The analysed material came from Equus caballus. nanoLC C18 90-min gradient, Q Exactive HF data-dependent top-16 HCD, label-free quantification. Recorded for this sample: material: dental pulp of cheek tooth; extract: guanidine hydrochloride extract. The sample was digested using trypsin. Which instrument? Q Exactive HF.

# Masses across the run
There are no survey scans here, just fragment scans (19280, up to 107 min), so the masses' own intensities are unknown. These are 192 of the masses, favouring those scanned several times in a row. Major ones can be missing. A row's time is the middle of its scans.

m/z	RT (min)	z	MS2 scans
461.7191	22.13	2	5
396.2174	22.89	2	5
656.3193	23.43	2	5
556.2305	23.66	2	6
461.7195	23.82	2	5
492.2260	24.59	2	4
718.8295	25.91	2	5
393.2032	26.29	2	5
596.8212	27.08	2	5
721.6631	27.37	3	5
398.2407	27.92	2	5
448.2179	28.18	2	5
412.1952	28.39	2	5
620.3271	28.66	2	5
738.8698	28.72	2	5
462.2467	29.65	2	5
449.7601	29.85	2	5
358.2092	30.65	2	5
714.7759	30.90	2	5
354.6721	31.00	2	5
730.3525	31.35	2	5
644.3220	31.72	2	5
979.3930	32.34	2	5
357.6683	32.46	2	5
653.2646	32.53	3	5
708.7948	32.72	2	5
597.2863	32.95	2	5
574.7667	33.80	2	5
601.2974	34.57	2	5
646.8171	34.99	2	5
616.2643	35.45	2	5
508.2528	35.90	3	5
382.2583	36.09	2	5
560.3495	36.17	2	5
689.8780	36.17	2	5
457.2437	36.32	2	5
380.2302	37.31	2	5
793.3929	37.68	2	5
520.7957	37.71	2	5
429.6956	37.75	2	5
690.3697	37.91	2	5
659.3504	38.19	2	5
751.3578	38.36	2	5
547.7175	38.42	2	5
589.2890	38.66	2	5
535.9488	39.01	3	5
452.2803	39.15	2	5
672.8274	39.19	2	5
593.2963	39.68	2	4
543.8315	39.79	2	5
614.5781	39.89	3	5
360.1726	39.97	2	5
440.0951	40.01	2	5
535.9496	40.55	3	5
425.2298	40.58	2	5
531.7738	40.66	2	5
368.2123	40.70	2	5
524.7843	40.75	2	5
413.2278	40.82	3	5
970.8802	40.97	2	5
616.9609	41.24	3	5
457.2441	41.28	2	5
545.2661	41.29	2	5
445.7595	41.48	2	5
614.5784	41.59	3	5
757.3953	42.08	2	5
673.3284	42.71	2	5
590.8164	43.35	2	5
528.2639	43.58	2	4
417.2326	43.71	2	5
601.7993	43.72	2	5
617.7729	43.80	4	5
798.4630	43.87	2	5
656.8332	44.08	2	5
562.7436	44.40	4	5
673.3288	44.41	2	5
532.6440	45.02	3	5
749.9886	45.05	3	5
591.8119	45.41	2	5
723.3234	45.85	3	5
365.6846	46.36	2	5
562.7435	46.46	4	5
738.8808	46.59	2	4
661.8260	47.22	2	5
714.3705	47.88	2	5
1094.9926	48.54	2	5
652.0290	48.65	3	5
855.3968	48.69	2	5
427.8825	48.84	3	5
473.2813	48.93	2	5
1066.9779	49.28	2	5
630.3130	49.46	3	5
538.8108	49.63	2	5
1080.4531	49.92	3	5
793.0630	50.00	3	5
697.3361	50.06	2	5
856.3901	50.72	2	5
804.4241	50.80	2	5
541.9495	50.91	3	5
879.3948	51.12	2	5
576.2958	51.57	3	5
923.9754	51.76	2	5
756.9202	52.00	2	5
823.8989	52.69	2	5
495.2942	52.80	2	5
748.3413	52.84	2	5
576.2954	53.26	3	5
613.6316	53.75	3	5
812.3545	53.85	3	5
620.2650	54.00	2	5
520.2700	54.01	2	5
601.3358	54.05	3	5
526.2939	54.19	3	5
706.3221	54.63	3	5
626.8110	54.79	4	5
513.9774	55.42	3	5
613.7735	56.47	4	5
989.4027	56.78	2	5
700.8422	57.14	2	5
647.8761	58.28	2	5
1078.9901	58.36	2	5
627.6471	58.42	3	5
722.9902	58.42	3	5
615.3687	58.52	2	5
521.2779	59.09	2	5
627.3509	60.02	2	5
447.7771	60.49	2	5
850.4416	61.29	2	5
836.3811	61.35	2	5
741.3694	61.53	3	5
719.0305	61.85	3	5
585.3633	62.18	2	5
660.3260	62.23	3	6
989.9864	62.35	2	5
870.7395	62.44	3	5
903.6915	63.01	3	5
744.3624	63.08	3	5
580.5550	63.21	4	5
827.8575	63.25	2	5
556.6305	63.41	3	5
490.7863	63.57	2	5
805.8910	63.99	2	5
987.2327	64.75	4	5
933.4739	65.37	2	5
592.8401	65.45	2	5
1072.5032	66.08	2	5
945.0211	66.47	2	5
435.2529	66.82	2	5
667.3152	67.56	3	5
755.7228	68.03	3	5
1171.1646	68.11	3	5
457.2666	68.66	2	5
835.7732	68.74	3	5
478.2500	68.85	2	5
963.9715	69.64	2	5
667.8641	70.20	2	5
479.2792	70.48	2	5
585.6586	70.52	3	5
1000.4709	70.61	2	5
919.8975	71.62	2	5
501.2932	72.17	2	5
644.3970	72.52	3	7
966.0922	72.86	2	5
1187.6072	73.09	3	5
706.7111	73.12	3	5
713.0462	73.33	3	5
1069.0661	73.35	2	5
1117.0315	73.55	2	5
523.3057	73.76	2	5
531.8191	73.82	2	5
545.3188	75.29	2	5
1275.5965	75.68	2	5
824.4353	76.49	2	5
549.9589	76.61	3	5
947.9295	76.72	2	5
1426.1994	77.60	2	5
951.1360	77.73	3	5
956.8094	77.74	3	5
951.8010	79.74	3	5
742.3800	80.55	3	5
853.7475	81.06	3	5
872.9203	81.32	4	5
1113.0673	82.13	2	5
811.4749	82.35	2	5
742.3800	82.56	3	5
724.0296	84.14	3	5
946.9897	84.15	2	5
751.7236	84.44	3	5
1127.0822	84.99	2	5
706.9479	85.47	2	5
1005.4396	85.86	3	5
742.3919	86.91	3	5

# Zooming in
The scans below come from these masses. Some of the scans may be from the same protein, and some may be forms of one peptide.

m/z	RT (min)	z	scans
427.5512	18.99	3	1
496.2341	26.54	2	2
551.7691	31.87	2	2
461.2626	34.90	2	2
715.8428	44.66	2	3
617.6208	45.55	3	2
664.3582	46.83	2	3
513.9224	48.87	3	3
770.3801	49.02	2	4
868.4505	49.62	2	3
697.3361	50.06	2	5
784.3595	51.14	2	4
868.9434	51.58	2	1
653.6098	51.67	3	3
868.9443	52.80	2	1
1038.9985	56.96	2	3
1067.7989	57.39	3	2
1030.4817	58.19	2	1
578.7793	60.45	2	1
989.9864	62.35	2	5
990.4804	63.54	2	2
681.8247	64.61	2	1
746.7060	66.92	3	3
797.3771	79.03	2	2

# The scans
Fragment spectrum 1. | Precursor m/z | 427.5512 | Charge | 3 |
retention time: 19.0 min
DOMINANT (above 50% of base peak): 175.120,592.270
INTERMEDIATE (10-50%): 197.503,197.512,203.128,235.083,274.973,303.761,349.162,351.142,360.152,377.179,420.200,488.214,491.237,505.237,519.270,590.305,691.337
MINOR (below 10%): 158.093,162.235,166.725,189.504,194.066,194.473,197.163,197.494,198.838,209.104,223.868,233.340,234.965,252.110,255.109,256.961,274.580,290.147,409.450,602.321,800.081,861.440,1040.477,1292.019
What each peak is: 158.093 [y1-NH3], 175.120 [y1], 209.104 [int HA], 252.110 [int NH], 290.147 [y2], 349.162 [int PNH], 360.152 [y3-NH3], 377.179 [y3], 420.200 [b4], 488.214 [y4-NH3], 491.237 [b5], 505.237 [y4], 519.270 [int PNHAV], 590.305 [b6], 592.270 [y5], 691.337 [y6], 861.440 [y8]
Best candidate: APNHAVVSQSDR
Match confidence: very strong, 99%
Close rivals: n/a
Protein: Lactotransferrin (LTF, O77811)

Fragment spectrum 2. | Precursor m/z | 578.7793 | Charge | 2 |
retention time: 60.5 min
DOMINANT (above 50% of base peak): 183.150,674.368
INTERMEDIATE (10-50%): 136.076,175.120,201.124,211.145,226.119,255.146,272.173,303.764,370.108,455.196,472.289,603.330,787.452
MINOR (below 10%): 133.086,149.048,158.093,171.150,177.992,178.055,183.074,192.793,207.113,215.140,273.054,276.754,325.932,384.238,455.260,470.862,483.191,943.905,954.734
What each peak is: 158.093 [y1-NH3], 175.120 [y1], 183.150 [int PI-CO], 201.124 [int TV], 211.145 [int PI], 255.146 [y2-NH3], 272.173 [y2], 273.054 [b2], 370.108 [b3], 455.196 [a4], 455.260 [y4-NH3], 472.289 [y4], 483.191 [b4], 603.330 [y5], 674.368 [y6], 787.452 [y7]
Best candidate: C(+39.99)EPIAMTVPR
Match confidence: moderate, 75%
Close rivals: n/a
Protein: Coronin (CORO1A, F6Q6X3), if the peptide is right

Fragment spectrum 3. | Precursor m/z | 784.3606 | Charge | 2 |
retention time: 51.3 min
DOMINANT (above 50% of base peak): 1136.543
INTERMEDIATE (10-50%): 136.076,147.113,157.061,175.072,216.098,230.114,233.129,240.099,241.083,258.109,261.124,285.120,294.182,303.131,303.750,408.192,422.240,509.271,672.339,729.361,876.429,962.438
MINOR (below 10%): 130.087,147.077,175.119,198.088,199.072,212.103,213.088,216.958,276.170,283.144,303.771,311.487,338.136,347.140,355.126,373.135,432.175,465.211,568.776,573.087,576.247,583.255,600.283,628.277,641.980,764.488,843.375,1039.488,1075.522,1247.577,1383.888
What each peak is: 130.087 [y1-NH3], 136.076 [Imm-Y], 147.077 [a2], 147.113 [y1], 157.061 [b2-H2O], 175.072 [b2], 198.088 [int SQ-H2O], 216.098 [int SQ], 230.114 [int QE-CO], 233.129 [int PY-CO], 240.099 [int QE-H2O], 258.109 [int QE], 261.124 [int PY], 276.170 [y2-H2O], 285.120 [b3-H2O], 294.182 [y2], 303.131 [b3], 408.192 [int PYF], 422.240 [y4], 432.175 [b4], 465.211 [int PYFG], 509.271 [y5], 568.776 [y10^2], 628.277 [int PYFGY], 672.339 [y6], 729.361 [y7], 876.429 [y8], 1039.488 [y9], 1136.543 [y10], 1247.577 [y11-H2O]
Best candidate: SSQEPYFGYSGAFK
Match confidence: very strong, 99%
Close rivals: n/a
Protein: Lactotransferrin (LTF, O77811)

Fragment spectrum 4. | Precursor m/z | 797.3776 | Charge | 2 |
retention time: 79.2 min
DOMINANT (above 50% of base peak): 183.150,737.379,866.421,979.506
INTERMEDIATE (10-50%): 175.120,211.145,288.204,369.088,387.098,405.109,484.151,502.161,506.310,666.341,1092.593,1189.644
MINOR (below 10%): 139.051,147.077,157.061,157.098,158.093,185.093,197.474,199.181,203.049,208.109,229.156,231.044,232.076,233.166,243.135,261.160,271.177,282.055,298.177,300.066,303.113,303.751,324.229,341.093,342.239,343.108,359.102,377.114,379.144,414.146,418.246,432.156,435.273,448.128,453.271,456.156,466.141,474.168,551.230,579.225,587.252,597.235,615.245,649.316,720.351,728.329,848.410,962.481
What each peak is: 157.098 [int SP-CO], 158.093 [y1-NH3], 175.120 [y1], 183.150 [int PL-CO], 185.093 [int SP], 203.049 [a2], 211.145 [int PL], 231.044 [b2], 232.076 [int AC(+57.02)], 233.166 [int FL-CO], 243.135 [int LE], 261.160 [int FL], 271.177 [y2-NH3], 288.204 [y2], 298.177 [int SPL], 300.066 [b3-H2O], 303.113 [int AC(+57.02)A], 324.229 [int PLL], 377.114 [a4], 379.144 [int C(+57.02)AF], 387.098 [b4-H2O], 405.109 [b4], 418.246 [y3-NH3], 432.156 [int EAC(+57.02)A], 435.273 [y3], 453.271 [int PLLE], 474.168 [a5], 484.151 [b5-H2O], 502.161 [b5], 506.310 [y4], 587.252 [a6], 597.235 [b6-H2O], 615.245 [b6], 649.316 [y5-NH3], 666.341 [y5], 720.351 [y6-NH3], 728.329 [b7], 737.379 [y6], 848.410 [y7-H2O], 866.421 [y7], 962.481 [y8-NH3], 979.506 [y8], 1092.593 [y9], 1189.644 [y10]
Best candidate: C(+39.99)SSSPLLEAC(+57.02)AFLR
Match confidence: moderate, 75%
Close rivals: n/a
Protein: Lactotransferrin (LTF, O77811), if the peptide is right

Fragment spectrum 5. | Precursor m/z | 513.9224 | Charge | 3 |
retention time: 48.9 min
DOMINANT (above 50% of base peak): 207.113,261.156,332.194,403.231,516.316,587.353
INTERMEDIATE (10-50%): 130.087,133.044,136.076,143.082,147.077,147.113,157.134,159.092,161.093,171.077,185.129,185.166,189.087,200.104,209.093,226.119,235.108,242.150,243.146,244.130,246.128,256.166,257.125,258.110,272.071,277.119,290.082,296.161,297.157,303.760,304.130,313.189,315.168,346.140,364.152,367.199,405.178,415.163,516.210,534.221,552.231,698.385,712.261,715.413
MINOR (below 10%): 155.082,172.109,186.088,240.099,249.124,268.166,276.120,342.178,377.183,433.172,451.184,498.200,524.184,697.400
What each peak is: 130.087 [y1-NH3], 133.044 [Imm-C(cam)], 143.082 [int AA], 147.113 [y1], 157.134 [int AI-CO], 161.093 [a2], 171.077 [b2-H2O], 172.109 [int QA-CO], 185.129 [int AI], 186.088 [int AN], 189.087 [b2], 200.104 [int QA], 207.113 [int SF-CO], 235.108 [int SF], 242.150 [int IQ], 243.146 [y2-H2O], 244.130 [y2-NH3], 249.124 [int FE-CO], 256.166 [int AIA], 257.125 [int AAN], 258.110 [b3-H2O], 261.156 [y2], 272.071 [int EC(+57.02)-H2O], 276.120 [b3], 277.119 [int FE], 290.082 [int EC(+57.02)], 313.189 [int IQA], 315.168 [y3-NH3], 332.194 [y3], 346.140 [int SFE-H2O], 364.152 [int SFE], 403.231 [y4], 405.178 [b4-H2O], 451.184 [int SSFE], 516.316 [y5], 524.184 [int SFEC(+57.02)], 534.221 [b5-H2O], 552.231 [b5], 587.353 [y6], 698.385 [y7-NH3], 712.261 [b6], 715.413 [y7]
Best candidate: TSSFEC(+57.02)IQAIAANK
Match confidence: very strong, 99%
Close rivals: n/a
Protein: Lactotransferrin (LTF, O77811)

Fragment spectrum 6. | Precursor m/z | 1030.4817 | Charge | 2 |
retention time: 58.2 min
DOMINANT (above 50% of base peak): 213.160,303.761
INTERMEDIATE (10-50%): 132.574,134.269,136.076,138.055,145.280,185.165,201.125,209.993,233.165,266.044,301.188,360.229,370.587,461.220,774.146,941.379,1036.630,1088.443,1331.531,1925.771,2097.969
What each peak is: 185.165 [a2], 213.160 [b2], 301.188 [y3], 360.229 [b3], 461.220 [y4], 941.379 [y10], 1088.443 [y11], 1331.531 [y13]
Best candidate: VLFLQQDQFGGN(-17.03)GPDC(+57.02)PGK
Match confidence: very weak, 35%
Close rivals: n/a
Protein: Lactotransferrin (LTF, O77811), if the peptide is right

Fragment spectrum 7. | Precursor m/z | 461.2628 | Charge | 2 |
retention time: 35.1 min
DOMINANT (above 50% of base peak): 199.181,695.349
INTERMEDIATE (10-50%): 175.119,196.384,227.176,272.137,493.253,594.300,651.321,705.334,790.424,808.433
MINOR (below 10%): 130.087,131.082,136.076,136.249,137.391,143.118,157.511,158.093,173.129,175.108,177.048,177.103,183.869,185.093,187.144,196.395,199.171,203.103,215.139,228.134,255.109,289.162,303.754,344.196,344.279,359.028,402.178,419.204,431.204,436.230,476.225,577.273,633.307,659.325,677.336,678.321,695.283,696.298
What each peak is: 158.093 [y1-NH3], 175.108 [int TT-CO], 175.119 [y1], 185.093 [int TT-H2O], 187.144 [int LT-CO], 199.181 [a2], 203.103 [int TT], 215.139 [int LT], 227.176 [b2], 272.137 [y2-NH3], 289.162 [y2], 419.204 [y3-NH3], 436.230 [y3], 476.225 [y4-NH3], 493.253 [y4], 577.273 [y5-NH3], 594.300 [y5], 677.336 [y6-H2O], 678.321 [y6-NH3], 695.349 [y6], 790.424 [y7-H2O], 808.433 [y7]
Best candidate: ILTTGFNR
Match confidence: very strong, 99%
Close rivals: n/a
Protein: Coronin (CORO1A, F6Q6X3)

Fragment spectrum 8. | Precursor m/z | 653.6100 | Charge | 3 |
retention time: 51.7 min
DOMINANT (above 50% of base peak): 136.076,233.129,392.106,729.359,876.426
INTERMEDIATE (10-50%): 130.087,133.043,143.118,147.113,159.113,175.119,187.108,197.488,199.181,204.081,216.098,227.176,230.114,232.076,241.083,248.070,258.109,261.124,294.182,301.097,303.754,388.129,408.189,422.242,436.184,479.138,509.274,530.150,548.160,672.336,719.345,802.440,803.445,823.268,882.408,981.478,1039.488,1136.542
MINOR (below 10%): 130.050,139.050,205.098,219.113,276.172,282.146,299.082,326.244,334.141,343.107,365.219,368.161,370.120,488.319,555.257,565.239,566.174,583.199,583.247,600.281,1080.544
Relative to scan 3, the neutral mass is about 391.10 Da heavier. Recurring here: scan 3's y2, y4, y5, y6, y7, y8, y9 and y10. Shifted by that mass: that scan's b2 to 566.174 (b5 here), b4 to 823.268 (b7 here).
What each peak is: 130.087 [y1-NH3], 133.043 [a1], 136.076 [Imm-Y], 147.113 [y1], 204.081 [a2], 205.098 [int FG], 216.098 [int SQ], 219.113 [int AF], 230.114 [int QE-CO], 232.076 [b2], 233.129 [int PY-CO], 248.070 [int C(+57.02)S], 258.109 [int QE], 261.124 [int PY], 276.172 [y2-H2O], 294.182 [y2], 365.219 [y3], 368.161 [int YFG], 392.106 [b3], 422.242 [y4], 479.138 [b4], 509.274 [y5], 548.160 [b5-H2O], 566.174 [b5], 672.336 [y6], 729.359 [y7], 823.268 [b7], 876.426 [y8], 1039.488 [y9], 1136.542 [y10]
Best candidate: C(+57.02)AC(+57.02)SSQEPYFGYSGAFK
Match confidence: very strong, 99%
Close rivals: n/a
Protein: Lactotransferrin (LTF, O77811)

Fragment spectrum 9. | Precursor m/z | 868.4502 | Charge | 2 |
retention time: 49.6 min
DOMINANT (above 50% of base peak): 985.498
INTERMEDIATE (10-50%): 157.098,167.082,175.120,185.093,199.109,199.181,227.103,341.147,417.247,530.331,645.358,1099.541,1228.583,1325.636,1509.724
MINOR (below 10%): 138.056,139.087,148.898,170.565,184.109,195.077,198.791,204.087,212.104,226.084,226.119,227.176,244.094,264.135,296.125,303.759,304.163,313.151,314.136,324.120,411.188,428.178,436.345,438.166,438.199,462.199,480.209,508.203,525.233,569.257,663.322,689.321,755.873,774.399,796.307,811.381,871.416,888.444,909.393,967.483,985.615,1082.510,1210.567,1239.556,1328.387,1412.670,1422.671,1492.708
What each peak is: 157.098 [int PS-CO], 167.082 [int PS-H2O], 175.120 [y1], 184.109 [int NP-CO], 185.093 [int PS], 199.109 [int PE-CO], 199.181 [a2], 212.104 [int NP], 226.084 [int EN-H2O], 227.103 [int PE], 227.176 [b2], 244.094 [int EN], 296.125 [int SPE-H2O], 304.163 [y2], 314.136 [int SPE], 341.147 [int PEN], 411.188 [int PSPE], 417.247 [y3], 428.178 [int SPEN], 438.199 [int PENP], 525.233 [int PSPEN], 530.331 [y4], 569.257 [int PNEDI], 645.358 [y5], 663.322 [y11^2], 774.399 [y6], 871.416 [y7-NH3], 888.444 [y7], 967.483 [y8-H2O], 985.498 [y8], 1082.510 [y9-NH3], 1099.541 [y9], 1210.567 [y10-H2O], 1228.583 [y10], 1325.636 [y11], 1412.670 [y12], 1492.708 [y13-NH3], 1509.724 [y13]
Best candidate: IIPSPENPNEDILER
Match confidence: very strong, 99%
Close rivals: n/a
Protein: Joining chain of multimeric IgA and IgM (A0A9L0RV55)

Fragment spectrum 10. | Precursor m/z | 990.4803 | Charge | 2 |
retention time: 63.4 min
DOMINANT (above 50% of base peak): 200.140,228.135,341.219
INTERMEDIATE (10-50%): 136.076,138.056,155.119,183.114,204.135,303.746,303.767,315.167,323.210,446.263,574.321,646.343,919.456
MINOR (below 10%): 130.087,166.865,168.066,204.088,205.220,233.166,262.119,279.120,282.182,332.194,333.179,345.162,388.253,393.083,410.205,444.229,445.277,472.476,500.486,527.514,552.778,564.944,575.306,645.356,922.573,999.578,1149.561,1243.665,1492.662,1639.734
What each peak is: 130.087 [y1-NH3], 200.140 [a2], 204.135 [y2], 228.135 [b2], 262.119 [int FN], 315.167 [y3-H2O], 323.210 [b3-H2O], 333.179 [y3], 341.219 [b3], 345.162 [int C(+57.02)LA], 446.263 [y4], 575.306 [y5], 646.343 [y6], 919.456 [y8], 1492.662 [y13], 1639.734 [y14]
Best candidate: NLLFNDNTEC(+57.02)LAELQ(+0.98)GK
Match confidence: strong, 90%
Close rivals: n/a
Protein: Lactotransferrin (LTF, O77811)

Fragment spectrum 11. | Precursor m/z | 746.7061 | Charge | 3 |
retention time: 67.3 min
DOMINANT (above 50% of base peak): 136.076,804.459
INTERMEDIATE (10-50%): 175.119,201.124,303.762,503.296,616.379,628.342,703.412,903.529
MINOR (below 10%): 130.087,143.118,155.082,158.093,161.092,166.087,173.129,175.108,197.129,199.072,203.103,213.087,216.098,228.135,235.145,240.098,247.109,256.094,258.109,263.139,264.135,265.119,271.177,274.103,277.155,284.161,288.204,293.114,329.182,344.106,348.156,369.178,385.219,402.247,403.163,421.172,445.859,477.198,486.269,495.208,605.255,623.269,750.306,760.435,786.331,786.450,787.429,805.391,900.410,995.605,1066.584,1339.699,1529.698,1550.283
What each peak is: 136.076 [Imm-Y], 158.093 [y1-NH3], 173.129 [int VT-CO], 175.108 [a2], 175.119 [y1], 201.124 [int VT], 203.103 [b2], 216.098 [int TN], 228.135 [int NL], 235.145 [int YV-CO], 240.098 [int EQ-H2O], 247.109 [int TY-H2O], 256.094 [int GSE-H2O], 258.109 [int EQ], 263.139 [int YV], 265.119 [int TY], 271.177 [y2-NH3], 274.103 [int GSE], 277.155 [int YL], 288.204 [y2], 293.114 [int YE], 329.182 [int ITN], 348.156 [b3-H2O], 385.219 [y3-NH3], 402.247 [y3], 403.163 [int YEQ-H2O], 421.172 [int YEQ], 477.198 [b4-H2O], 486.269 [y4-NH3], 495.208 [b4], 503.296 [y4], 605.255 [b5-H2O], 616.379 [y5], 623.269 [b5], 703.412 [y6], 786.331 [b6], 786.450 [y7-H2O], 787.429 [y7-NH3], 804.459 [y7], 903.529 [y8], 1066.584 [y9], 1339.699 [y12]
Best candidate: TTYEQYLGSEYVTSITNLR
Match confidence: very strong, 99%
Close rivals: n/a
Protein: Lactotransferrin (LTF, O77811)

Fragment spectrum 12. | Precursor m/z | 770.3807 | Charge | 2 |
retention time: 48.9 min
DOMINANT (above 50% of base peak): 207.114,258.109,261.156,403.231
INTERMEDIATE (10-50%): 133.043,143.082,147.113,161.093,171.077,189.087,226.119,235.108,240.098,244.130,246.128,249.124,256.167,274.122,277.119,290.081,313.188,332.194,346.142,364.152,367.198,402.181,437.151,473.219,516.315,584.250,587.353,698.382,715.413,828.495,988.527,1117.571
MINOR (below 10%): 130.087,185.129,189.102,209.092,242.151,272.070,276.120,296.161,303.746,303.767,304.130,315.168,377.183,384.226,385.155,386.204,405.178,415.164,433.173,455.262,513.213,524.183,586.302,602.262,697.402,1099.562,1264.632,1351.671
Same neutral mass as scan 5, at another charge and at about the same time. Shared peaks include scan 5's b3, y1, y2, y3, y4, y5, y6 and y7.
What each peak is: 130.087 [y1-NH3], 133.043 [Imm-C(cam)], 143.082 [int AA], 147.113 [y1], 161.093 [a2], 171.077 [b2-H2O], 185.129 [int AI], 189.087 [b2], 207.114 [int SF-CO], 235.108 [int SF], 242.151 [int IQ], 244.130 [y2-NH3], 246.128 [int C(+57.02)I-CO], 249.124 [int FE-CO], 256.167 [int AIA], 258.109 [b3-H2O], 261.156 [y2], 272.070 [int EC(+57.02)-H2O], 274.122 [int C(+57.02)I], 276.120 [b3], 277.119 [int FE], 290.081 [int EC(+57.02)], 313.188 [int IQA], 315.168 [y3-NH3], 332.194 [y3], 346.142 [int SFE-H2O], 364.152 [int SFE], 384.226 [int QAIA], 386.204 [y4-NH3], 402.181 [int C(+57.02)IQ], 403.231 [y4], 405.178 [b4-H2O], 437.151 [int FEC(+57.02)], 473.219 [int C(+57.02)IQA], 516.315 [y5], 524.183 [int SFEC(+57.02)], 587.353 [y6], 698.382 [y7-NH3], 715.413 [y7], 828.495 [y8], 988.527 [y9], 1099.562 [y10-H2O], 1117.571 [y10], 1264.632 [y11], 1351.671 [y12]
Best candidate: TSSFEC(+57.02)IQAIAANK
Match confidence: very strong, 99%
Close rivals: n/a
Protein: Lactotransferrin (LTF, O77811)

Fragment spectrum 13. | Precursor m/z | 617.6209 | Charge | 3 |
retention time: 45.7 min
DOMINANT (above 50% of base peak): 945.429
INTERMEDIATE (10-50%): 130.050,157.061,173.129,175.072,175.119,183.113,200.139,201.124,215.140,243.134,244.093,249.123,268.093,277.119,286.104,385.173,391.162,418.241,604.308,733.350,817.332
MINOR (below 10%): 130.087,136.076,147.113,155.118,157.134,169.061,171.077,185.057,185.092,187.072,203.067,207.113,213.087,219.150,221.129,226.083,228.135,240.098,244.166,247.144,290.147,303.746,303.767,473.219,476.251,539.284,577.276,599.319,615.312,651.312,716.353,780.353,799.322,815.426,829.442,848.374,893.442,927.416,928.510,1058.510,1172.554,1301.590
What each peak is: 130.087 [y1-NH3], 147.113 [y1], 175.072 [a2], 185.057 [b2-H2O], 203.067 [b2], 286.104 [b3-H2O], 385.173 [b4-H2O], 391.162 [int FEN], 418.241 [y3], 473.219 [y8^2], 604.308 [y5], 651.312 [y11^2], 733.350 [y6], 848.374 [y7], 927.416 [y8-H2O], 945.429 [y8], 1058.510 [y9], 1172.554 [y10], 1301.590 [y11]
Best candidate: DSTVFENLPDEADRDK
Match confidence: very strong, 99%
Close rivals: n/a
Protein: Lactotransferrin (LTF, O77811)

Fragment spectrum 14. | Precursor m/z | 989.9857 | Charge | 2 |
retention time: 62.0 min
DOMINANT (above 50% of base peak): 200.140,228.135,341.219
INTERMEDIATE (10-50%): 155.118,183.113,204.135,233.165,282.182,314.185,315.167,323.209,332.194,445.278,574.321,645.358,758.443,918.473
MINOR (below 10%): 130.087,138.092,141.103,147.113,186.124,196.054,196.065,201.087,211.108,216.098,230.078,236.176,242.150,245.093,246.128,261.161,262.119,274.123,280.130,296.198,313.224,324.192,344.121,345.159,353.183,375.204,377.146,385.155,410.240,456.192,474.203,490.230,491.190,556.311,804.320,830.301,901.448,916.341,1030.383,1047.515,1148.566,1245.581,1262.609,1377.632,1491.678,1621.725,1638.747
Compared with scan 10, this peptide measures about 0.99 Da lighter. Shared peaks include scan 10's b2, b3 and y2. Moved by the same mass: that scan's y3 to 332.194, y4 to 445.278, y5 to 574.321, y6 to 645.358, y8 to 918.473.
What each peak is: 130.087 [y1-NH3], 147.113 [y1], 186.124 [y2-H2O], 200.140 [a2], 201.087 [int AE], 204.135 [y2], 211.108 [b2-NH3], 216.098 [int NT], 228.135 [b2], 230.078 [int ND], 233.165 [int LF-CO], 242.150 [int LQ], 246.128 [int C(+57.02)L-CO], 261.161 [int LF], 262.119 [int FN], 274.123 [int C(+57.02)L], 313.224 [a3], 314.185 [y3-H2O], 315.167 [y3-NH3], 323.209 [b3-H2O], 324.192 [b3-NH3], 332.194 [y3], 341.219 [b3], 344.121 [int NDN], 345.159 [int C(+57.02)LA], 375.204 [int LFN], 377.146 [int FND], 445.278 [y4], 474.203 [int EC(+57.02)LA], 490.230 [int LFND], 491.190 [int FNDN], 556.311 [y5-H2O], 574.321 [y5], 645.358 [y6], 758.443 [y7], 901.448 [y8-NH3], 918.473 [y8], 1047.515 [y9], 1148.566 [y10], 1245.581 [y11-NH3], 1262.609 [y11], 1377.632 [y12], 1491.678 [y13], 1621.725 [y14-NH3], 1638.747 [y14]
Best candidate: NLLFNDNTEC(+57.02)LAELQGK
Match confidence: very strong, 99%
Close rivals: n/a
Protein: Lactotransferrin (LTF, O77811)

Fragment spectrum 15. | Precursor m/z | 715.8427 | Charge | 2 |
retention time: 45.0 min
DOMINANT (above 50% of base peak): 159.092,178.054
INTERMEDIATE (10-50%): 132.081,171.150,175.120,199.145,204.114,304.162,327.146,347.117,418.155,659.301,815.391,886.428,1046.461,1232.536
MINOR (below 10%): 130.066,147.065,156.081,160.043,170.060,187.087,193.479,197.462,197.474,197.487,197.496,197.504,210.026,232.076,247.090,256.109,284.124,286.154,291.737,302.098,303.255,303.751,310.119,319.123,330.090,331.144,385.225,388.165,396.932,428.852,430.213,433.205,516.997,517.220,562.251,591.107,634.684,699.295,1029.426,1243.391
What each peak is: 159.092 [Imm-W], 171.150 [a2], 175.120 [y1], 199.145 [b2], 232.076 [int C(+57.02)A], 284.124 [int GPE], 286.154 [y2-H2O], 304.162 [y2], 319.123 [int WC(+57.02)-CO], 331.144 [int C(+57.02)AV], 347.117 [int WC(+57.02)], 385.225 [b3], 388.165 [int C(+57.02)AVG], 418.155 [int WC(+57.02)A], 433.205 [y3], 517.220 [int VWC(+57.02)A], 562.251 [y4], 659.301 [y5], 699.295 [y6-NH3], 815.391 [y7], 886.428 [y8], 1029.426 [y9-NH3], 1046.461 [y9], 1232.536 [y10]
Best candidate: VVWC(+57.02)AVGPEEER
Match confidence: very strong, 99%
Close rivals: n/a
Protein: Lactotransferrin (LTF, O77811)

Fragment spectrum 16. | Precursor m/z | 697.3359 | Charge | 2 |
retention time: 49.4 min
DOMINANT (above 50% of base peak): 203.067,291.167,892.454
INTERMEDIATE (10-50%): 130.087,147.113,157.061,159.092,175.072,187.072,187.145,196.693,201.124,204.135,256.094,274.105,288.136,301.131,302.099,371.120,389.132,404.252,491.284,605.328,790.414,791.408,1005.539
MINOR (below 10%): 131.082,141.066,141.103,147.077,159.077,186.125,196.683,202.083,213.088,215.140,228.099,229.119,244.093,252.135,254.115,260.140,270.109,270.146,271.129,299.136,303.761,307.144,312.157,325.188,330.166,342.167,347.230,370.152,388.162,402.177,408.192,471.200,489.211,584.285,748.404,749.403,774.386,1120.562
What each peak is: 130.087 [y1-NH3], 147.113 [y1], 159.077 [int DA-CO], 159.092 [Imm-W], 175.072 [a2], 186.125 [y2-H2O], 187.072 [int DA], 187.145 [int LT-CO], 201.124 [int SL], 202.083 [int NS], 203.067 [b2], 204.135 [y2], 215.140 [int LT], 229.119 [int DL], 256.094 [b3-H2O], 260.140 [int TW-CO], 274.105 [b3], 288.136 [int TW], 291.167 [y3], 301.131 [int WN], 302.099 [int DAD], 312.157 [int DLT-H2O], 330.166 [int DLT], 370.152 [int WNS-H2O], 371.120 [b4-H2O], 388.162 [int WNS], 389.132 [b4], 402.177 [int TWN], 404.252 [y4], 489.211 [int TWNS], 491.284 [y5], 605.328 [y6], 774.386 [y7-NH3], 791.408 [y7], 892.454 [y8], 1005.539 [y9], 1120.562 [y10]
Best candidate: SDADLTWNSLSGK
Match confidence: very strong, 99%
Close rivals: n/a
Protein: Lactotransferrin (LTF, O77811)

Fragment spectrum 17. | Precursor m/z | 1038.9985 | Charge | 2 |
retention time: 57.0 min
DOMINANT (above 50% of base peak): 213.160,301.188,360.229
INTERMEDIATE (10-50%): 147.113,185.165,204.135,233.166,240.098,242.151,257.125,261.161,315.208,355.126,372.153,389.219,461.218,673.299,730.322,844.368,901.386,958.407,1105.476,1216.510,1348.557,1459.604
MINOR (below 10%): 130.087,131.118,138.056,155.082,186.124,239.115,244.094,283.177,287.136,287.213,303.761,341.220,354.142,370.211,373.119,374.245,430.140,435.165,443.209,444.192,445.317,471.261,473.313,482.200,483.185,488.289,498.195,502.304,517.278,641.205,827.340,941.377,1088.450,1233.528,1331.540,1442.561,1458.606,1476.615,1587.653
What each peak is: 130.087 [y1-NH3], 147.113 [y1], 155.082 [int GP], 185.165 [a2], 186.124 [y2-H2O], 204.135 [y2], 213.160 [b2], 233.166 [int LF-CO], 242.151 [int LQ], 244.094 [int QD], 257.125 [int QQ], 261.161 [int LF], 283.177 [y3-H2O], 301.188 [y3], 360.229 [b3], 370.211 [int LQQ], 372.153 [int QQD], 373.119 [int PDC(+57.02)], 374.245 [int LFL], 389.219 [int FLQ], 430.140 [int GPDC(+57.02)], 443.209 [y4-H2O], 444.192 [y4-NH3], 445.317 [a4], 461.218 [y4], 473.313 [b4], 502.304 [int LFLQ], 517.278 [int FLQQ], 673.299 [y6], 730.322 [y7], 827.340 [y8-NH3], 844.368 [y8], 901.386 [y9], 941.377 [y10-NH3], 958.407 [y10], 1088.450 [y11-NH3], 1105.476 [y11], 1216.510 [y12-NH3], 1233.528 [y12], 1331.540 [y13-NH3], 1348.557 [y13], 1458.606 [y14-H2O], 1459.604 [y14-NH3], 1476.615 [y14], 1587.653 [y15-NH3]
Best candidate: VLFLQQDQFGGNGPDC(+57.02)PGK
Match confidence: very strong, 99%
Close rivals: n/a
Protein: Lactotransferrin (LTF, O77811)

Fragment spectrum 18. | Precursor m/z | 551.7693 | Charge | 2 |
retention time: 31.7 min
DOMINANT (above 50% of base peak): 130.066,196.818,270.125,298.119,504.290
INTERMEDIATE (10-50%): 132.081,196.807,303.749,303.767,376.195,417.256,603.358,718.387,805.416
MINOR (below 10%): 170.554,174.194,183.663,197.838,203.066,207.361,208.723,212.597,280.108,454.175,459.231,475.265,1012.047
What each peak is: 203.066 [int SD], 270.125 [a2], 280.108 [b2-H2O], 298.119 [b2], 417.256 [y3], 504.290 [y4], 603.358 [y5], 718.387 [y6], 805.416 [y7]
Best candidate: (-17.03)-QWSDVSNRK
Match confidence: very strong, 99%
Close rivals: n/a
Protein: Lactotransferrin (LTF, O77811)

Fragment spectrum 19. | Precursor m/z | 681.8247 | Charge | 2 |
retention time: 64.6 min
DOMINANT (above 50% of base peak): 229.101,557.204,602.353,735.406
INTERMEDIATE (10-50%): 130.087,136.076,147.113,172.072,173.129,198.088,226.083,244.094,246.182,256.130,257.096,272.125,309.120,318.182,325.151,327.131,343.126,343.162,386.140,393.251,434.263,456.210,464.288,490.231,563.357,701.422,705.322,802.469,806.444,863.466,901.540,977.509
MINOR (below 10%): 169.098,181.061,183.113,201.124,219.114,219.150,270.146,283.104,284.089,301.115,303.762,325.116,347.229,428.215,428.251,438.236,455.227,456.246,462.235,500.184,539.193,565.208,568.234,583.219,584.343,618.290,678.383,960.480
What each peak is: 130.087 [y1-NH3], 147.113 [y1], 172.072 [int NG], 219.114 [int AF], 226.083 [int EN-H2O], 229.101 [a2], 244.094 [int EN], 246.182 [y2], 257.096 [b2], 272.125 [int GDV], 283.104 [int ENG-H2O], 301.115 [int ENG], 318.182 [int VAF], 343.162 [int AGDV], 386.140 [b3], 393.251 [y3], 464.288 [y4], 500.184 [b4], 539.193 [b5-H2O], 557.204 [b5], 563.357 [y5], 678.383 [y6], 735.406 [y7], 806.444 [y8], 863.466 [y9], 960.480 [y10-NH3], 977.509 [y10]
Best candidate: C(+39.99)LENGAGDVAFVK
Match confidence: moderate, 75%
Close rivals: n/a
Protein: Lactotransferrin (LTF, O77811), if the peptide is right

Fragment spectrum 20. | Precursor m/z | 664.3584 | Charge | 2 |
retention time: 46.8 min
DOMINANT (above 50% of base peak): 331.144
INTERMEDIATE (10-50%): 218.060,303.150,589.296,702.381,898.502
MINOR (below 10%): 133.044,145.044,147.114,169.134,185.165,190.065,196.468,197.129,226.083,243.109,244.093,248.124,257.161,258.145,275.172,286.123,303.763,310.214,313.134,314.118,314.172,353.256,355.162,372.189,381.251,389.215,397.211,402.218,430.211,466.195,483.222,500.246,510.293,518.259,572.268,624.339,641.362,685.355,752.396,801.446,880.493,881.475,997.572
What each peak is: 133.044 [a1], 147.114 [y1], 169.134 [int VP-CO], 190.065 [a2], 197.129 [int VP], 218.060 [b2], 226.083 [int EN-H2O], 243.109 [int NQ], 244.093 [int EN], 257.161 [y2-H2O], 258.145 [y2-NH3], 275.172 [y2], 303.150 [a3], 310.214 [int LVP], 313.134 [b3-H2O], 314.172 [int LAE], 331.144 [b3], 372.189 [y3-NH3], 381.251 [int PVLA], 389.215 [y3], 402.218 [a4], 430.211 [b4], 500.246 [y4-H2O], 510.293 [int PVLAE], 518.259 [y4], 572.268 [y5-NH3], 589.296 [y5], 624.339 [int PVLAEN], 685.355 [y6-NH3], 702.381 [y6], 801.446 [y7], 880.493 [y8-H2O], 881.475 [y8-NH3], 898.502 [y8], 997.572 [y9]
Best candidate: C(+57.02)GLVPVLAENQK
Match confidence: very strong, 99%
Close rivals: n/a
Protein: Lactotransferrin (LTF, O77811)

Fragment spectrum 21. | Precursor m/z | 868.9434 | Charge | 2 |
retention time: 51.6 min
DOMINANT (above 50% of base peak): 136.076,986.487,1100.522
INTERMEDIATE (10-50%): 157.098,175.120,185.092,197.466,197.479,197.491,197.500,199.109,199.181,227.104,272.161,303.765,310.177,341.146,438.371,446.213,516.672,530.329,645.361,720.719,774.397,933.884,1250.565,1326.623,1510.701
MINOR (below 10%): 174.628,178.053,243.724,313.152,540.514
Compared with scan 9, the neutral mass is about 0.99 Da heavier. The peaks in common include scan 9's y1, y4, y5 and y6. Shifted by that mass: scan 9's y8 to 986.487, y9 to 1100.522, y11 to 1326.623, y13 to 1510.701.
What each peak is: 157.098 [int PS-CO], 175.120 [y1], 185.092 [int PS], 199.109 [int PE-CO], 199.181 [a2], 227.104 [int PE], 341.146 [int PEN], 530.329 [y4], 645.361 [y5], 774.397 [y6], 986.487 [y8], 1100.522 [y9], 1326.623 [y11], 1510.701 [y13]
Best candidate: IIPSPENPN(+0.98)EDILER
Match confidence: strong, 95%
Close rivals: n/a
Protein: Joining chain of multimeric IgA and IgM (A0A9L0RV55)

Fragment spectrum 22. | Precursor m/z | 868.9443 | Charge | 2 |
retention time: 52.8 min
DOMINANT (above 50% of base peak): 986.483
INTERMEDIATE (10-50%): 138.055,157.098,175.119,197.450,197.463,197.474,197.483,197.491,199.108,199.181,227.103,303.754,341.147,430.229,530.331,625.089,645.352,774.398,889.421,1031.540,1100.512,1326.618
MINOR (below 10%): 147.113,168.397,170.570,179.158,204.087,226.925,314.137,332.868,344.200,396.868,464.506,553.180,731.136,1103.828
Same precursor as scan 21. Shared peaks include scan 21's y1, y4, y5, y6, y8, y9 and y11.
What each peak is: 175.119 [y1], 199.181 [a2], 314.137 [int SPE], 341.147 [int PEN], 530.331 [y4], 645.352 [y5], 774.398 [y6], 889.421 [y7], 986.483 [y8], 1100.512 [y9], 1326.618 [y11]
Best candidate: IIPSPENPN(+0.98)EDILER
Match confidence: very strong, 99%
Close rivals: n/a
Protein: Joining chain of multimeric IgA and IgM (A0A9L0RV55)

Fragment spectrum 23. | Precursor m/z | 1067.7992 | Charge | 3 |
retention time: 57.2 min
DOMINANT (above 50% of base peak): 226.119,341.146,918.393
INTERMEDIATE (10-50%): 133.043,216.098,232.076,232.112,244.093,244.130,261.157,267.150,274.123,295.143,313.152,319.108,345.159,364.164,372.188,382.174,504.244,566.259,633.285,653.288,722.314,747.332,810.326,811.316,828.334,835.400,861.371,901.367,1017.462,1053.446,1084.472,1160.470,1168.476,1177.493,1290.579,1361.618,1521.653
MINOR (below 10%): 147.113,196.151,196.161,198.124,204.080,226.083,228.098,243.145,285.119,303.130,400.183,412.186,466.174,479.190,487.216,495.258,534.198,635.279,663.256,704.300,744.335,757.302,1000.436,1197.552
What each peak is: 133.043 [Imm-C(cam)], 147.113 [y1], 198.124 [int PQ-CO], 204.080 [int C(+57.02)A-CO], 216.098 [int SQ], 226.083 [int NE-H2O], 226.119 [int PQ], 232.076 [int C(+57.02)A], 243.145 [y2-H2O], 244.093 [int NE], 244.130 [y2-NH3], 261.157 [y2], 267.150 [a2], 274.123 [int LC(+57.02)], 285.119 [int SQS-H2O], 295.143 [b2], 303.130 [int SQS], 313.152 [int PQS], 319.108 [int SC(+57.02)A], 341.146 [int DPQ], 345.159 [int LC(+57.02)A], 364.164 [b3-H2O], 372.188 [y3-H2O], 382.174 [b3], 400.183 [int PQSS], 412.186 [int ADPQ], 487.216 [y4-NH3], 504.244 [y4], 566.259 [int PGADPQ], 633.285 [y5], 747.332 [y6], 757.302 [b6], 810.326 [b7-H2O], 811.316 [b7-NH3], 828.334 [b7], 861.371 [y7], 901.367 [y8-NH3], 918.393 [y8], 1000.436 [y9-NH3], 1017.462 [y9], 1053.446 [b10], 1160.470 [y10-NH3], 1168.476 [b11], 1177.493 [y10], 1290.579 [y11], 1361.618 [y12], 1521.653 [y13]
Best candidate: FFSQSC(+57.02)APGADPQSSLC(+57.02)ALC(+57.02)VGNNENENK
Match confidence: very strong, 99%
Close rivals: n/a
Protein: Lactotransferrin (LTF, O77811)

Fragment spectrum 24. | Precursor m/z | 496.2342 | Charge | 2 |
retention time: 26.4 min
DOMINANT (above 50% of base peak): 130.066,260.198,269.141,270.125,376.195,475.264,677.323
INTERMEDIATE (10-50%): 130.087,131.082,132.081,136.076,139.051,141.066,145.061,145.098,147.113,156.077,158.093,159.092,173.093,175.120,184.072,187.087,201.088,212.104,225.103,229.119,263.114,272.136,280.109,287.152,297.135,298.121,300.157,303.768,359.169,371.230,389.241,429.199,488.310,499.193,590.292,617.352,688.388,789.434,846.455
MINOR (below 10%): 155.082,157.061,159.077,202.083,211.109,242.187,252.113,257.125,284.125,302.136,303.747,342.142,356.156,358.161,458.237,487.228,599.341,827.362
What each peak is: 158.093 [y1-NH3], 159.092 [Imm-W], 175.120 [y1], 272.136 [y2-NH3], 284.125 [int SDV-H2O], 287.152 [a2], 297.135 [b2-H2O], 298.121 [b2-NH3], 302.136 [int SDV], 359.169 [y3-NH3], 376.195 [y3], 458.237 [y4-NH3], 475.264 [y4], 487.228 [precursor-H2O^2], 499.193 [b4-H2O], 590.292 [y5], 677.323 [y6]
Best candidate: QWSDVSNR
Match confidence: very strong, 99%
Close rivals: n/a
Protein: Lactotransferrin (LTF, O77811)

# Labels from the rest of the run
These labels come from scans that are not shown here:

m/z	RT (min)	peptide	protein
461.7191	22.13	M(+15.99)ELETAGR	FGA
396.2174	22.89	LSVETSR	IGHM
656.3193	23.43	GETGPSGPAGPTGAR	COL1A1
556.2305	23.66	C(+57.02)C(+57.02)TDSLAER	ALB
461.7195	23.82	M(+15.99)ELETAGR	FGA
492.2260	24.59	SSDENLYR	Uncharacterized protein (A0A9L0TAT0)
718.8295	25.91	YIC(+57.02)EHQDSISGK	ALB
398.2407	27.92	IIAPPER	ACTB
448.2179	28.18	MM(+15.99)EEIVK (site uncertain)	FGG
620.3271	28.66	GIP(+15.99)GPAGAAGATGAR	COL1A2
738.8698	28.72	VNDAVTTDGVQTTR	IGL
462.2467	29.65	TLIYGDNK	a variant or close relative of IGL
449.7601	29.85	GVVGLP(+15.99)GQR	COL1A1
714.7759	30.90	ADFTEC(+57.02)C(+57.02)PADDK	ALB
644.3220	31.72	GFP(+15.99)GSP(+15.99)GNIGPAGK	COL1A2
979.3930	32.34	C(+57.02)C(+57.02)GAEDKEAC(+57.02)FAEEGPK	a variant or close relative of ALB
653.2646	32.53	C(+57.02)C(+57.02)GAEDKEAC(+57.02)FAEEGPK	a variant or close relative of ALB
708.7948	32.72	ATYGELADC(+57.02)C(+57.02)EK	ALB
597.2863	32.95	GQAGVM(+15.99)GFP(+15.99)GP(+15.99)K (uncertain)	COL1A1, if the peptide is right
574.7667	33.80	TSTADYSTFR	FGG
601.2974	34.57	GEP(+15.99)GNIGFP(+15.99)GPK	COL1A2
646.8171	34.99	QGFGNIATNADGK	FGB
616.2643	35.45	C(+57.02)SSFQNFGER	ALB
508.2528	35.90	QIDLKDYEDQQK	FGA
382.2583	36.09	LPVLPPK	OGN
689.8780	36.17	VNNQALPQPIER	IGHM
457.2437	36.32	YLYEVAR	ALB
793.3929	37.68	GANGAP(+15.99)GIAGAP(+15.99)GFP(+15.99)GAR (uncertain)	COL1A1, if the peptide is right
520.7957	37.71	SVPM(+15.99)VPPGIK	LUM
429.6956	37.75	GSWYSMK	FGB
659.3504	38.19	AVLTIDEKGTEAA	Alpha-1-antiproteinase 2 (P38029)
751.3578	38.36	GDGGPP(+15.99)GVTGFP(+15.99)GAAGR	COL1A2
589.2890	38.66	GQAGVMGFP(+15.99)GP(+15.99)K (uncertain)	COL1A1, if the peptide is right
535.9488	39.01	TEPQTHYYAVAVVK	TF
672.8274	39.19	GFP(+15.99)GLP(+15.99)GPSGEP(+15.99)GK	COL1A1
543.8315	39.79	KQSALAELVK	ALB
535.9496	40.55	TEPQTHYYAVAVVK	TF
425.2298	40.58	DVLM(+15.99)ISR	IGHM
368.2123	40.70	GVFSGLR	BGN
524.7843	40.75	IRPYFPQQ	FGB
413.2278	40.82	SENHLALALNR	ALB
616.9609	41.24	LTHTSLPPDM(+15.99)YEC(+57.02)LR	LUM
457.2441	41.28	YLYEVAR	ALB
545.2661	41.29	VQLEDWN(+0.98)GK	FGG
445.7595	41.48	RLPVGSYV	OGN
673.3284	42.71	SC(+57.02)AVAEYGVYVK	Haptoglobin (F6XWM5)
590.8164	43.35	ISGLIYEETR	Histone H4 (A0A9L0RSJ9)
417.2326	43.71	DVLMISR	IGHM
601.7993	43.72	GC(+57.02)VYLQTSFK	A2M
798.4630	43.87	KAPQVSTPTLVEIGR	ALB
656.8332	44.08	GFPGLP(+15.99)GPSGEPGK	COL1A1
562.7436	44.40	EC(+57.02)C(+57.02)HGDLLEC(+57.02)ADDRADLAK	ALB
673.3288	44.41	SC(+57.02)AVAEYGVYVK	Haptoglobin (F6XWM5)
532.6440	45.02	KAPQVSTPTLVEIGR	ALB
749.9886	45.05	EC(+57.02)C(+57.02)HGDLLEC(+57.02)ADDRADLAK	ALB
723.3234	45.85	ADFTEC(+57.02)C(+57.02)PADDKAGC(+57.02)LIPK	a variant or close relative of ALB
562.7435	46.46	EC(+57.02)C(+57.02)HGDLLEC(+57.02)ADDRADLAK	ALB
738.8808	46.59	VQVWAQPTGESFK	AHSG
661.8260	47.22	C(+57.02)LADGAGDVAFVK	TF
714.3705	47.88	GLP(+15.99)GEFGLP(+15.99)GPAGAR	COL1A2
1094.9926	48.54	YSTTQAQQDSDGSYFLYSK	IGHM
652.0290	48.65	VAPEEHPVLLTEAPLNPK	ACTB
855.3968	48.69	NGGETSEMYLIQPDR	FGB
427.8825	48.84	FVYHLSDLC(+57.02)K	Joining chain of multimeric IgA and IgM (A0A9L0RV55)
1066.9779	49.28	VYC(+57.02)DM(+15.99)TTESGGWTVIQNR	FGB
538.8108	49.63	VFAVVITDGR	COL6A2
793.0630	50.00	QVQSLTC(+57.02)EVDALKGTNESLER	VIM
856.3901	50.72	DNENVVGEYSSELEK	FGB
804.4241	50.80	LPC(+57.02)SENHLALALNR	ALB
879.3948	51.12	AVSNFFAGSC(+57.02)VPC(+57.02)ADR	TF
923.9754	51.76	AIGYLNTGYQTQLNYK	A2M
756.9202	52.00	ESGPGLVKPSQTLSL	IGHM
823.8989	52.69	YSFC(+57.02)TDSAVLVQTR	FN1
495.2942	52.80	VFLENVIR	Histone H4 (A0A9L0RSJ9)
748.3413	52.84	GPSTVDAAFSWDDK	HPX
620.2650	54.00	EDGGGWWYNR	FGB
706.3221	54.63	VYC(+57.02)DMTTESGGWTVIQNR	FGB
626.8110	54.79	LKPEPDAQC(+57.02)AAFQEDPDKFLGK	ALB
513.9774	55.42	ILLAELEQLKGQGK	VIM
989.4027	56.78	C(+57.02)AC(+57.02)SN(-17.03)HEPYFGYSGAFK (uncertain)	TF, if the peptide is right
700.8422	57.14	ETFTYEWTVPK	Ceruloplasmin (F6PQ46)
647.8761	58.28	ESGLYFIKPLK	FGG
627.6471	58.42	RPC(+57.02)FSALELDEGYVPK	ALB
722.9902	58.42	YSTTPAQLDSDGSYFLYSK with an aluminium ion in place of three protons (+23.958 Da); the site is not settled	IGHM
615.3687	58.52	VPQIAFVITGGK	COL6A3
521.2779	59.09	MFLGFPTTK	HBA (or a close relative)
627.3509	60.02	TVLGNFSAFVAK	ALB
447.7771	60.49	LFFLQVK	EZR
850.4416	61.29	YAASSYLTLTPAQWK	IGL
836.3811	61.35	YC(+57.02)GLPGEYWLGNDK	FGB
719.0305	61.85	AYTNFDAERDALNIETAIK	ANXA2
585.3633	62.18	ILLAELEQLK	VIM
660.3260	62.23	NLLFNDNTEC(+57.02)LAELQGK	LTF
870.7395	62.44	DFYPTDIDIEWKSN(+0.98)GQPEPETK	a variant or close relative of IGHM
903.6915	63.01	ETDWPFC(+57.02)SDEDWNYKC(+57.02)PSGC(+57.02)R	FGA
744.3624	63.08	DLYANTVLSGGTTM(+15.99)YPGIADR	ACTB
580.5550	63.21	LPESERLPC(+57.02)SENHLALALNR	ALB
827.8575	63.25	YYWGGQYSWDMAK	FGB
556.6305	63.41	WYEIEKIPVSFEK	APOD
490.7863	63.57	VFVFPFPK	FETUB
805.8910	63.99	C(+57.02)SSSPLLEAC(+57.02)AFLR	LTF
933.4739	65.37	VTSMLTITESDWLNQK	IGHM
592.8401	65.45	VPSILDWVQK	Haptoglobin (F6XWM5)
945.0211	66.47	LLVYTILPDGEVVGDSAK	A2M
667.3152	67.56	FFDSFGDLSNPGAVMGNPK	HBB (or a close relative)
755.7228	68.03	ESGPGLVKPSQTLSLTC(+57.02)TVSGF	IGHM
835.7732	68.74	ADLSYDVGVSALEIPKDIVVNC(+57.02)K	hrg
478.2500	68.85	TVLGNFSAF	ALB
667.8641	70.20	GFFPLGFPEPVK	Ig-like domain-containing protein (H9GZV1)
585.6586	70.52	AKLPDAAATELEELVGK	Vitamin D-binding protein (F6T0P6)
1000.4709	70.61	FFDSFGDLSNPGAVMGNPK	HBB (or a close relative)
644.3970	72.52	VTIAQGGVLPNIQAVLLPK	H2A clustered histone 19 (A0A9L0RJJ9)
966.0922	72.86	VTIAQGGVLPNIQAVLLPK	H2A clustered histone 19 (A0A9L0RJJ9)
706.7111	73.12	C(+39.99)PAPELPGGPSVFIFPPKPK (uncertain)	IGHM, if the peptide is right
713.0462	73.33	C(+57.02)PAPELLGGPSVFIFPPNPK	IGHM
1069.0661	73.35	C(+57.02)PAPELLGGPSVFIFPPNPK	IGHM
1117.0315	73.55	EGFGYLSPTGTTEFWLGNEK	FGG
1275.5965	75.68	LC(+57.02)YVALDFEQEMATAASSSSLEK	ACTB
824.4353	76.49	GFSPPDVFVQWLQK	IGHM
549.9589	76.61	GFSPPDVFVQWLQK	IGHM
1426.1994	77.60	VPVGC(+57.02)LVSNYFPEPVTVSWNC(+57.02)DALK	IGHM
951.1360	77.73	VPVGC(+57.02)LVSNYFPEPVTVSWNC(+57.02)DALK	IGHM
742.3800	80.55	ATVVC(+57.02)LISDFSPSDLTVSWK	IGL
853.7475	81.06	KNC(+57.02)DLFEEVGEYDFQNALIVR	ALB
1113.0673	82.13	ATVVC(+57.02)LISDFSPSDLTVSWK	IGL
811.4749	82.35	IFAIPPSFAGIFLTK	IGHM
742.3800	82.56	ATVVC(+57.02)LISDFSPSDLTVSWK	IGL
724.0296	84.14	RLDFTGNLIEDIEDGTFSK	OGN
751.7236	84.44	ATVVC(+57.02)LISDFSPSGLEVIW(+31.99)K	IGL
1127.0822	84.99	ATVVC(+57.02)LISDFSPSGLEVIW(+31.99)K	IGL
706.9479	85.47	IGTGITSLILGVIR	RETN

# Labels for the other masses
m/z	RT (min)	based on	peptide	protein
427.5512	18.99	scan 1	APNHAVVSQSDR	LTF
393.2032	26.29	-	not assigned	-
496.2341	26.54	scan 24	QWSDVSNR	LTF
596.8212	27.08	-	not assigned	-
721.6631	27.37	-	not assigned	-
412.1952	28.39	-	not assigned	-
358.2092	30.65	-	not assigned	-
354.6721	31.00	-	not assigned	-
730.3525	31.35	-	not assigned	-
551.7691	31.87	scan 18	(-17.03)-QWSDVSNRK	LTF
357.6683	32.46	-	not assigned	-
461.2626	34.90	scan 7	ILTTGFNR	CORO1A
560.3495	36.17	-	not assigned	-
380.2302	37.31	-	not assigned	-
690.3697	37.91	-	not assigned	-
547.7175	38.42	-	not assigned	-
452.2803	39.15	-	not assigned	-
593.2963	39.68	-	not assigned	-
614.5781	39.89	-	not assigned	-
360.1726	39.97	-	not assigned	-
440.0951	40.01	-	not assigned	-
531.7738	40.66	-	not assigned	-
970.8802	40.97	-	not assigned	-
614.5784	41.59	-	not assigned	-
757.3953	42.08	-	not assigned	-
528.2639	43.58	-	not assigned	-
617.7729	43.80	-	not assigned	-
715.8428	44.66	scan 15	VVWC(+57.02)AVGPEEER	LTF
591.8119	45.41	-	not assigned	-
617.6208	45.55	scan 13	DSTVFENLPDEADRDK	LTF
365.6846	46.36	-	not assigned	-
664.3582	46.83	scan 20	C(+57.02)GLVPVLAENQK	LTF
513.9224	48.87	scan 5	TSSFEC(+57.02)IQAIAANK	LTF
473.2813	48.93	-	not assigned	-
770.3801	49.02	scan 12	TSSFEC(+57.02)IQAIAANK	LTF
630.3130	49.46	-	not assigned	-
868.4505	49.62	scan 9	IIPSPENPNEDILER	Joining chain of multimeric IgA and IgM (A0A9L0RV55)
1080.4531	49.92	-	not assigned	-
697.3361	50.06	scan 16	SDADLTWNSLSGK	LTF
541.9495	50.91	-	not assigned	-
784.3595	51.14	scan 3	SSQEPYFGYSGAFK	LTF
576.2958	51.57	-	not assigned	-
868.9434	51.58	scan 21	IIPSPENPN(+0.98)EDILER	Joining chain of multimeric IgA and IgM (A0A9L0RV55)
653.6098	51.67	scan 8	C(+57.02)AC(+57.02)SSQEPYFGYSGAFK	LTF
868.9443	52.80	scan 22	IIPSPENPN(+0.98)EDILER	Joining chain of multimeric IgA and IgM (A0A9L0RV55)
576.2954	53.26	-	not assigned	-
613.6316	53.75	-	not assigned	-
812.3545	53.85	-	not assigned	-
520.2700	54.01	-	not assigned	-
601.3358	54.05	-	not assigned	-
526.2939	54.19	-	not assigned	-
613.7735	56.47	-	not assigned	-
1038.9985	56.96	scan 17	VLFLQQDQFGGNGPDC(+57.02)PGK	LTF
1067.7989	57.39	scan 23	FFSQSC(+57.02)APGADPQSSLC(+57.02)ALC(+57.02)VGNNENENK	LTF
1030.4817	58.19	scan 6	VLFLQQDQFGGN(-17.03)GPDC(+57.02)PGK (only a guess)	LTF, if the peptide is right
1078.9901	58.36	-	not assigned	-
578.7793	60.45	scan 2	C(+39.99)EPIAMTVPR (uncertain)	CORO1A, if the peptide is right
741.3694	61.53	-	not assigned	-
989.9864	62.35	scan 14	NLLFNDNTEC(+57.02)LAELQGK	LTF
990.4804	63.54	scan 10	NLLFNDNTEC(+57.02)LAELQ(+0.98)GK	LTF
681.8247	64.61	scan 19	C(+39.99)LENGAGDVAFVK (uncertain)	LTF, if the peptide is right
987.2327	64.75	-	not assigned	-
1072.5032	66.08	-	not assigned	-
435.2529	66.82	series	likely a PEG-type polymer or detergent, in a series 44.026 Da apart in neutral mass	-
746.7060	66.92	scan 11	TTYEQYLGSEYVTSITNLR	LTF
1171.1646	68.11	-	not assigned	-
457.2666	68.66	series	likely a PEG-type polymer or detergent, in a series 44.026 Da apart in neutral mass	-
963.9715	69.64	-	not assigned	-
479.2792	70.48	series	likely a PEG-type polymer or detergent, in a series 44.026 Da apart in neutral mass	-
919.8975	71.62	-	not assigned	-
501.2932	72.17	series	likely a PEG-type polymer or detergent, in a series 44.026 Da apart in neutral mass	-
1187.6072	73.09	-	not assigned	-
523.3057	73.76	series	likely a PEG-type polymer or detergent, in a series 44.026 Da apart in neutral mass	-
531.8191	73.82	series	likely a PEG-type polymer or detergent, in a series 44.026 Da apart in neutral mass	-
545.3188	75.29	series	likely a PEG-type polymer or detergent, in a series 44.026 Da apart in neutral mass	-
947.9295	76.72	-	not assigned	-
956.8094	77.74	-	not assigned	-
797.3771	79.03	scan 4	C(+39.99)SSSPLLEAC(+57.02)AFLR (uncertain)	LTF, if the peptide is right
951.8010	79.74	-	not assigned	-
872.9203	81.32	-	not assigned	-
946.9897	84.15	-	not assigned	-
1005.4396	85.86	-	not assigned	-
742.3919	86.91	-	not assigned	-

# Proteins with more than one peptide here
- Scans 1, 3, 5, 8, 10, 11, 12, 13, 14, 15, 16, 17, 18, 20, 23 and 24: 14 peptides of Lactotransferrin (LTF, O77811). These scans cover residues 46-59, 187-203, 217-232, 351-362, 366-374, 411-422, 448-460, 492-520, 598-609, 616-634 and 644-679 of its 695 residues. Scans 4, 6 and 19 may belong here too.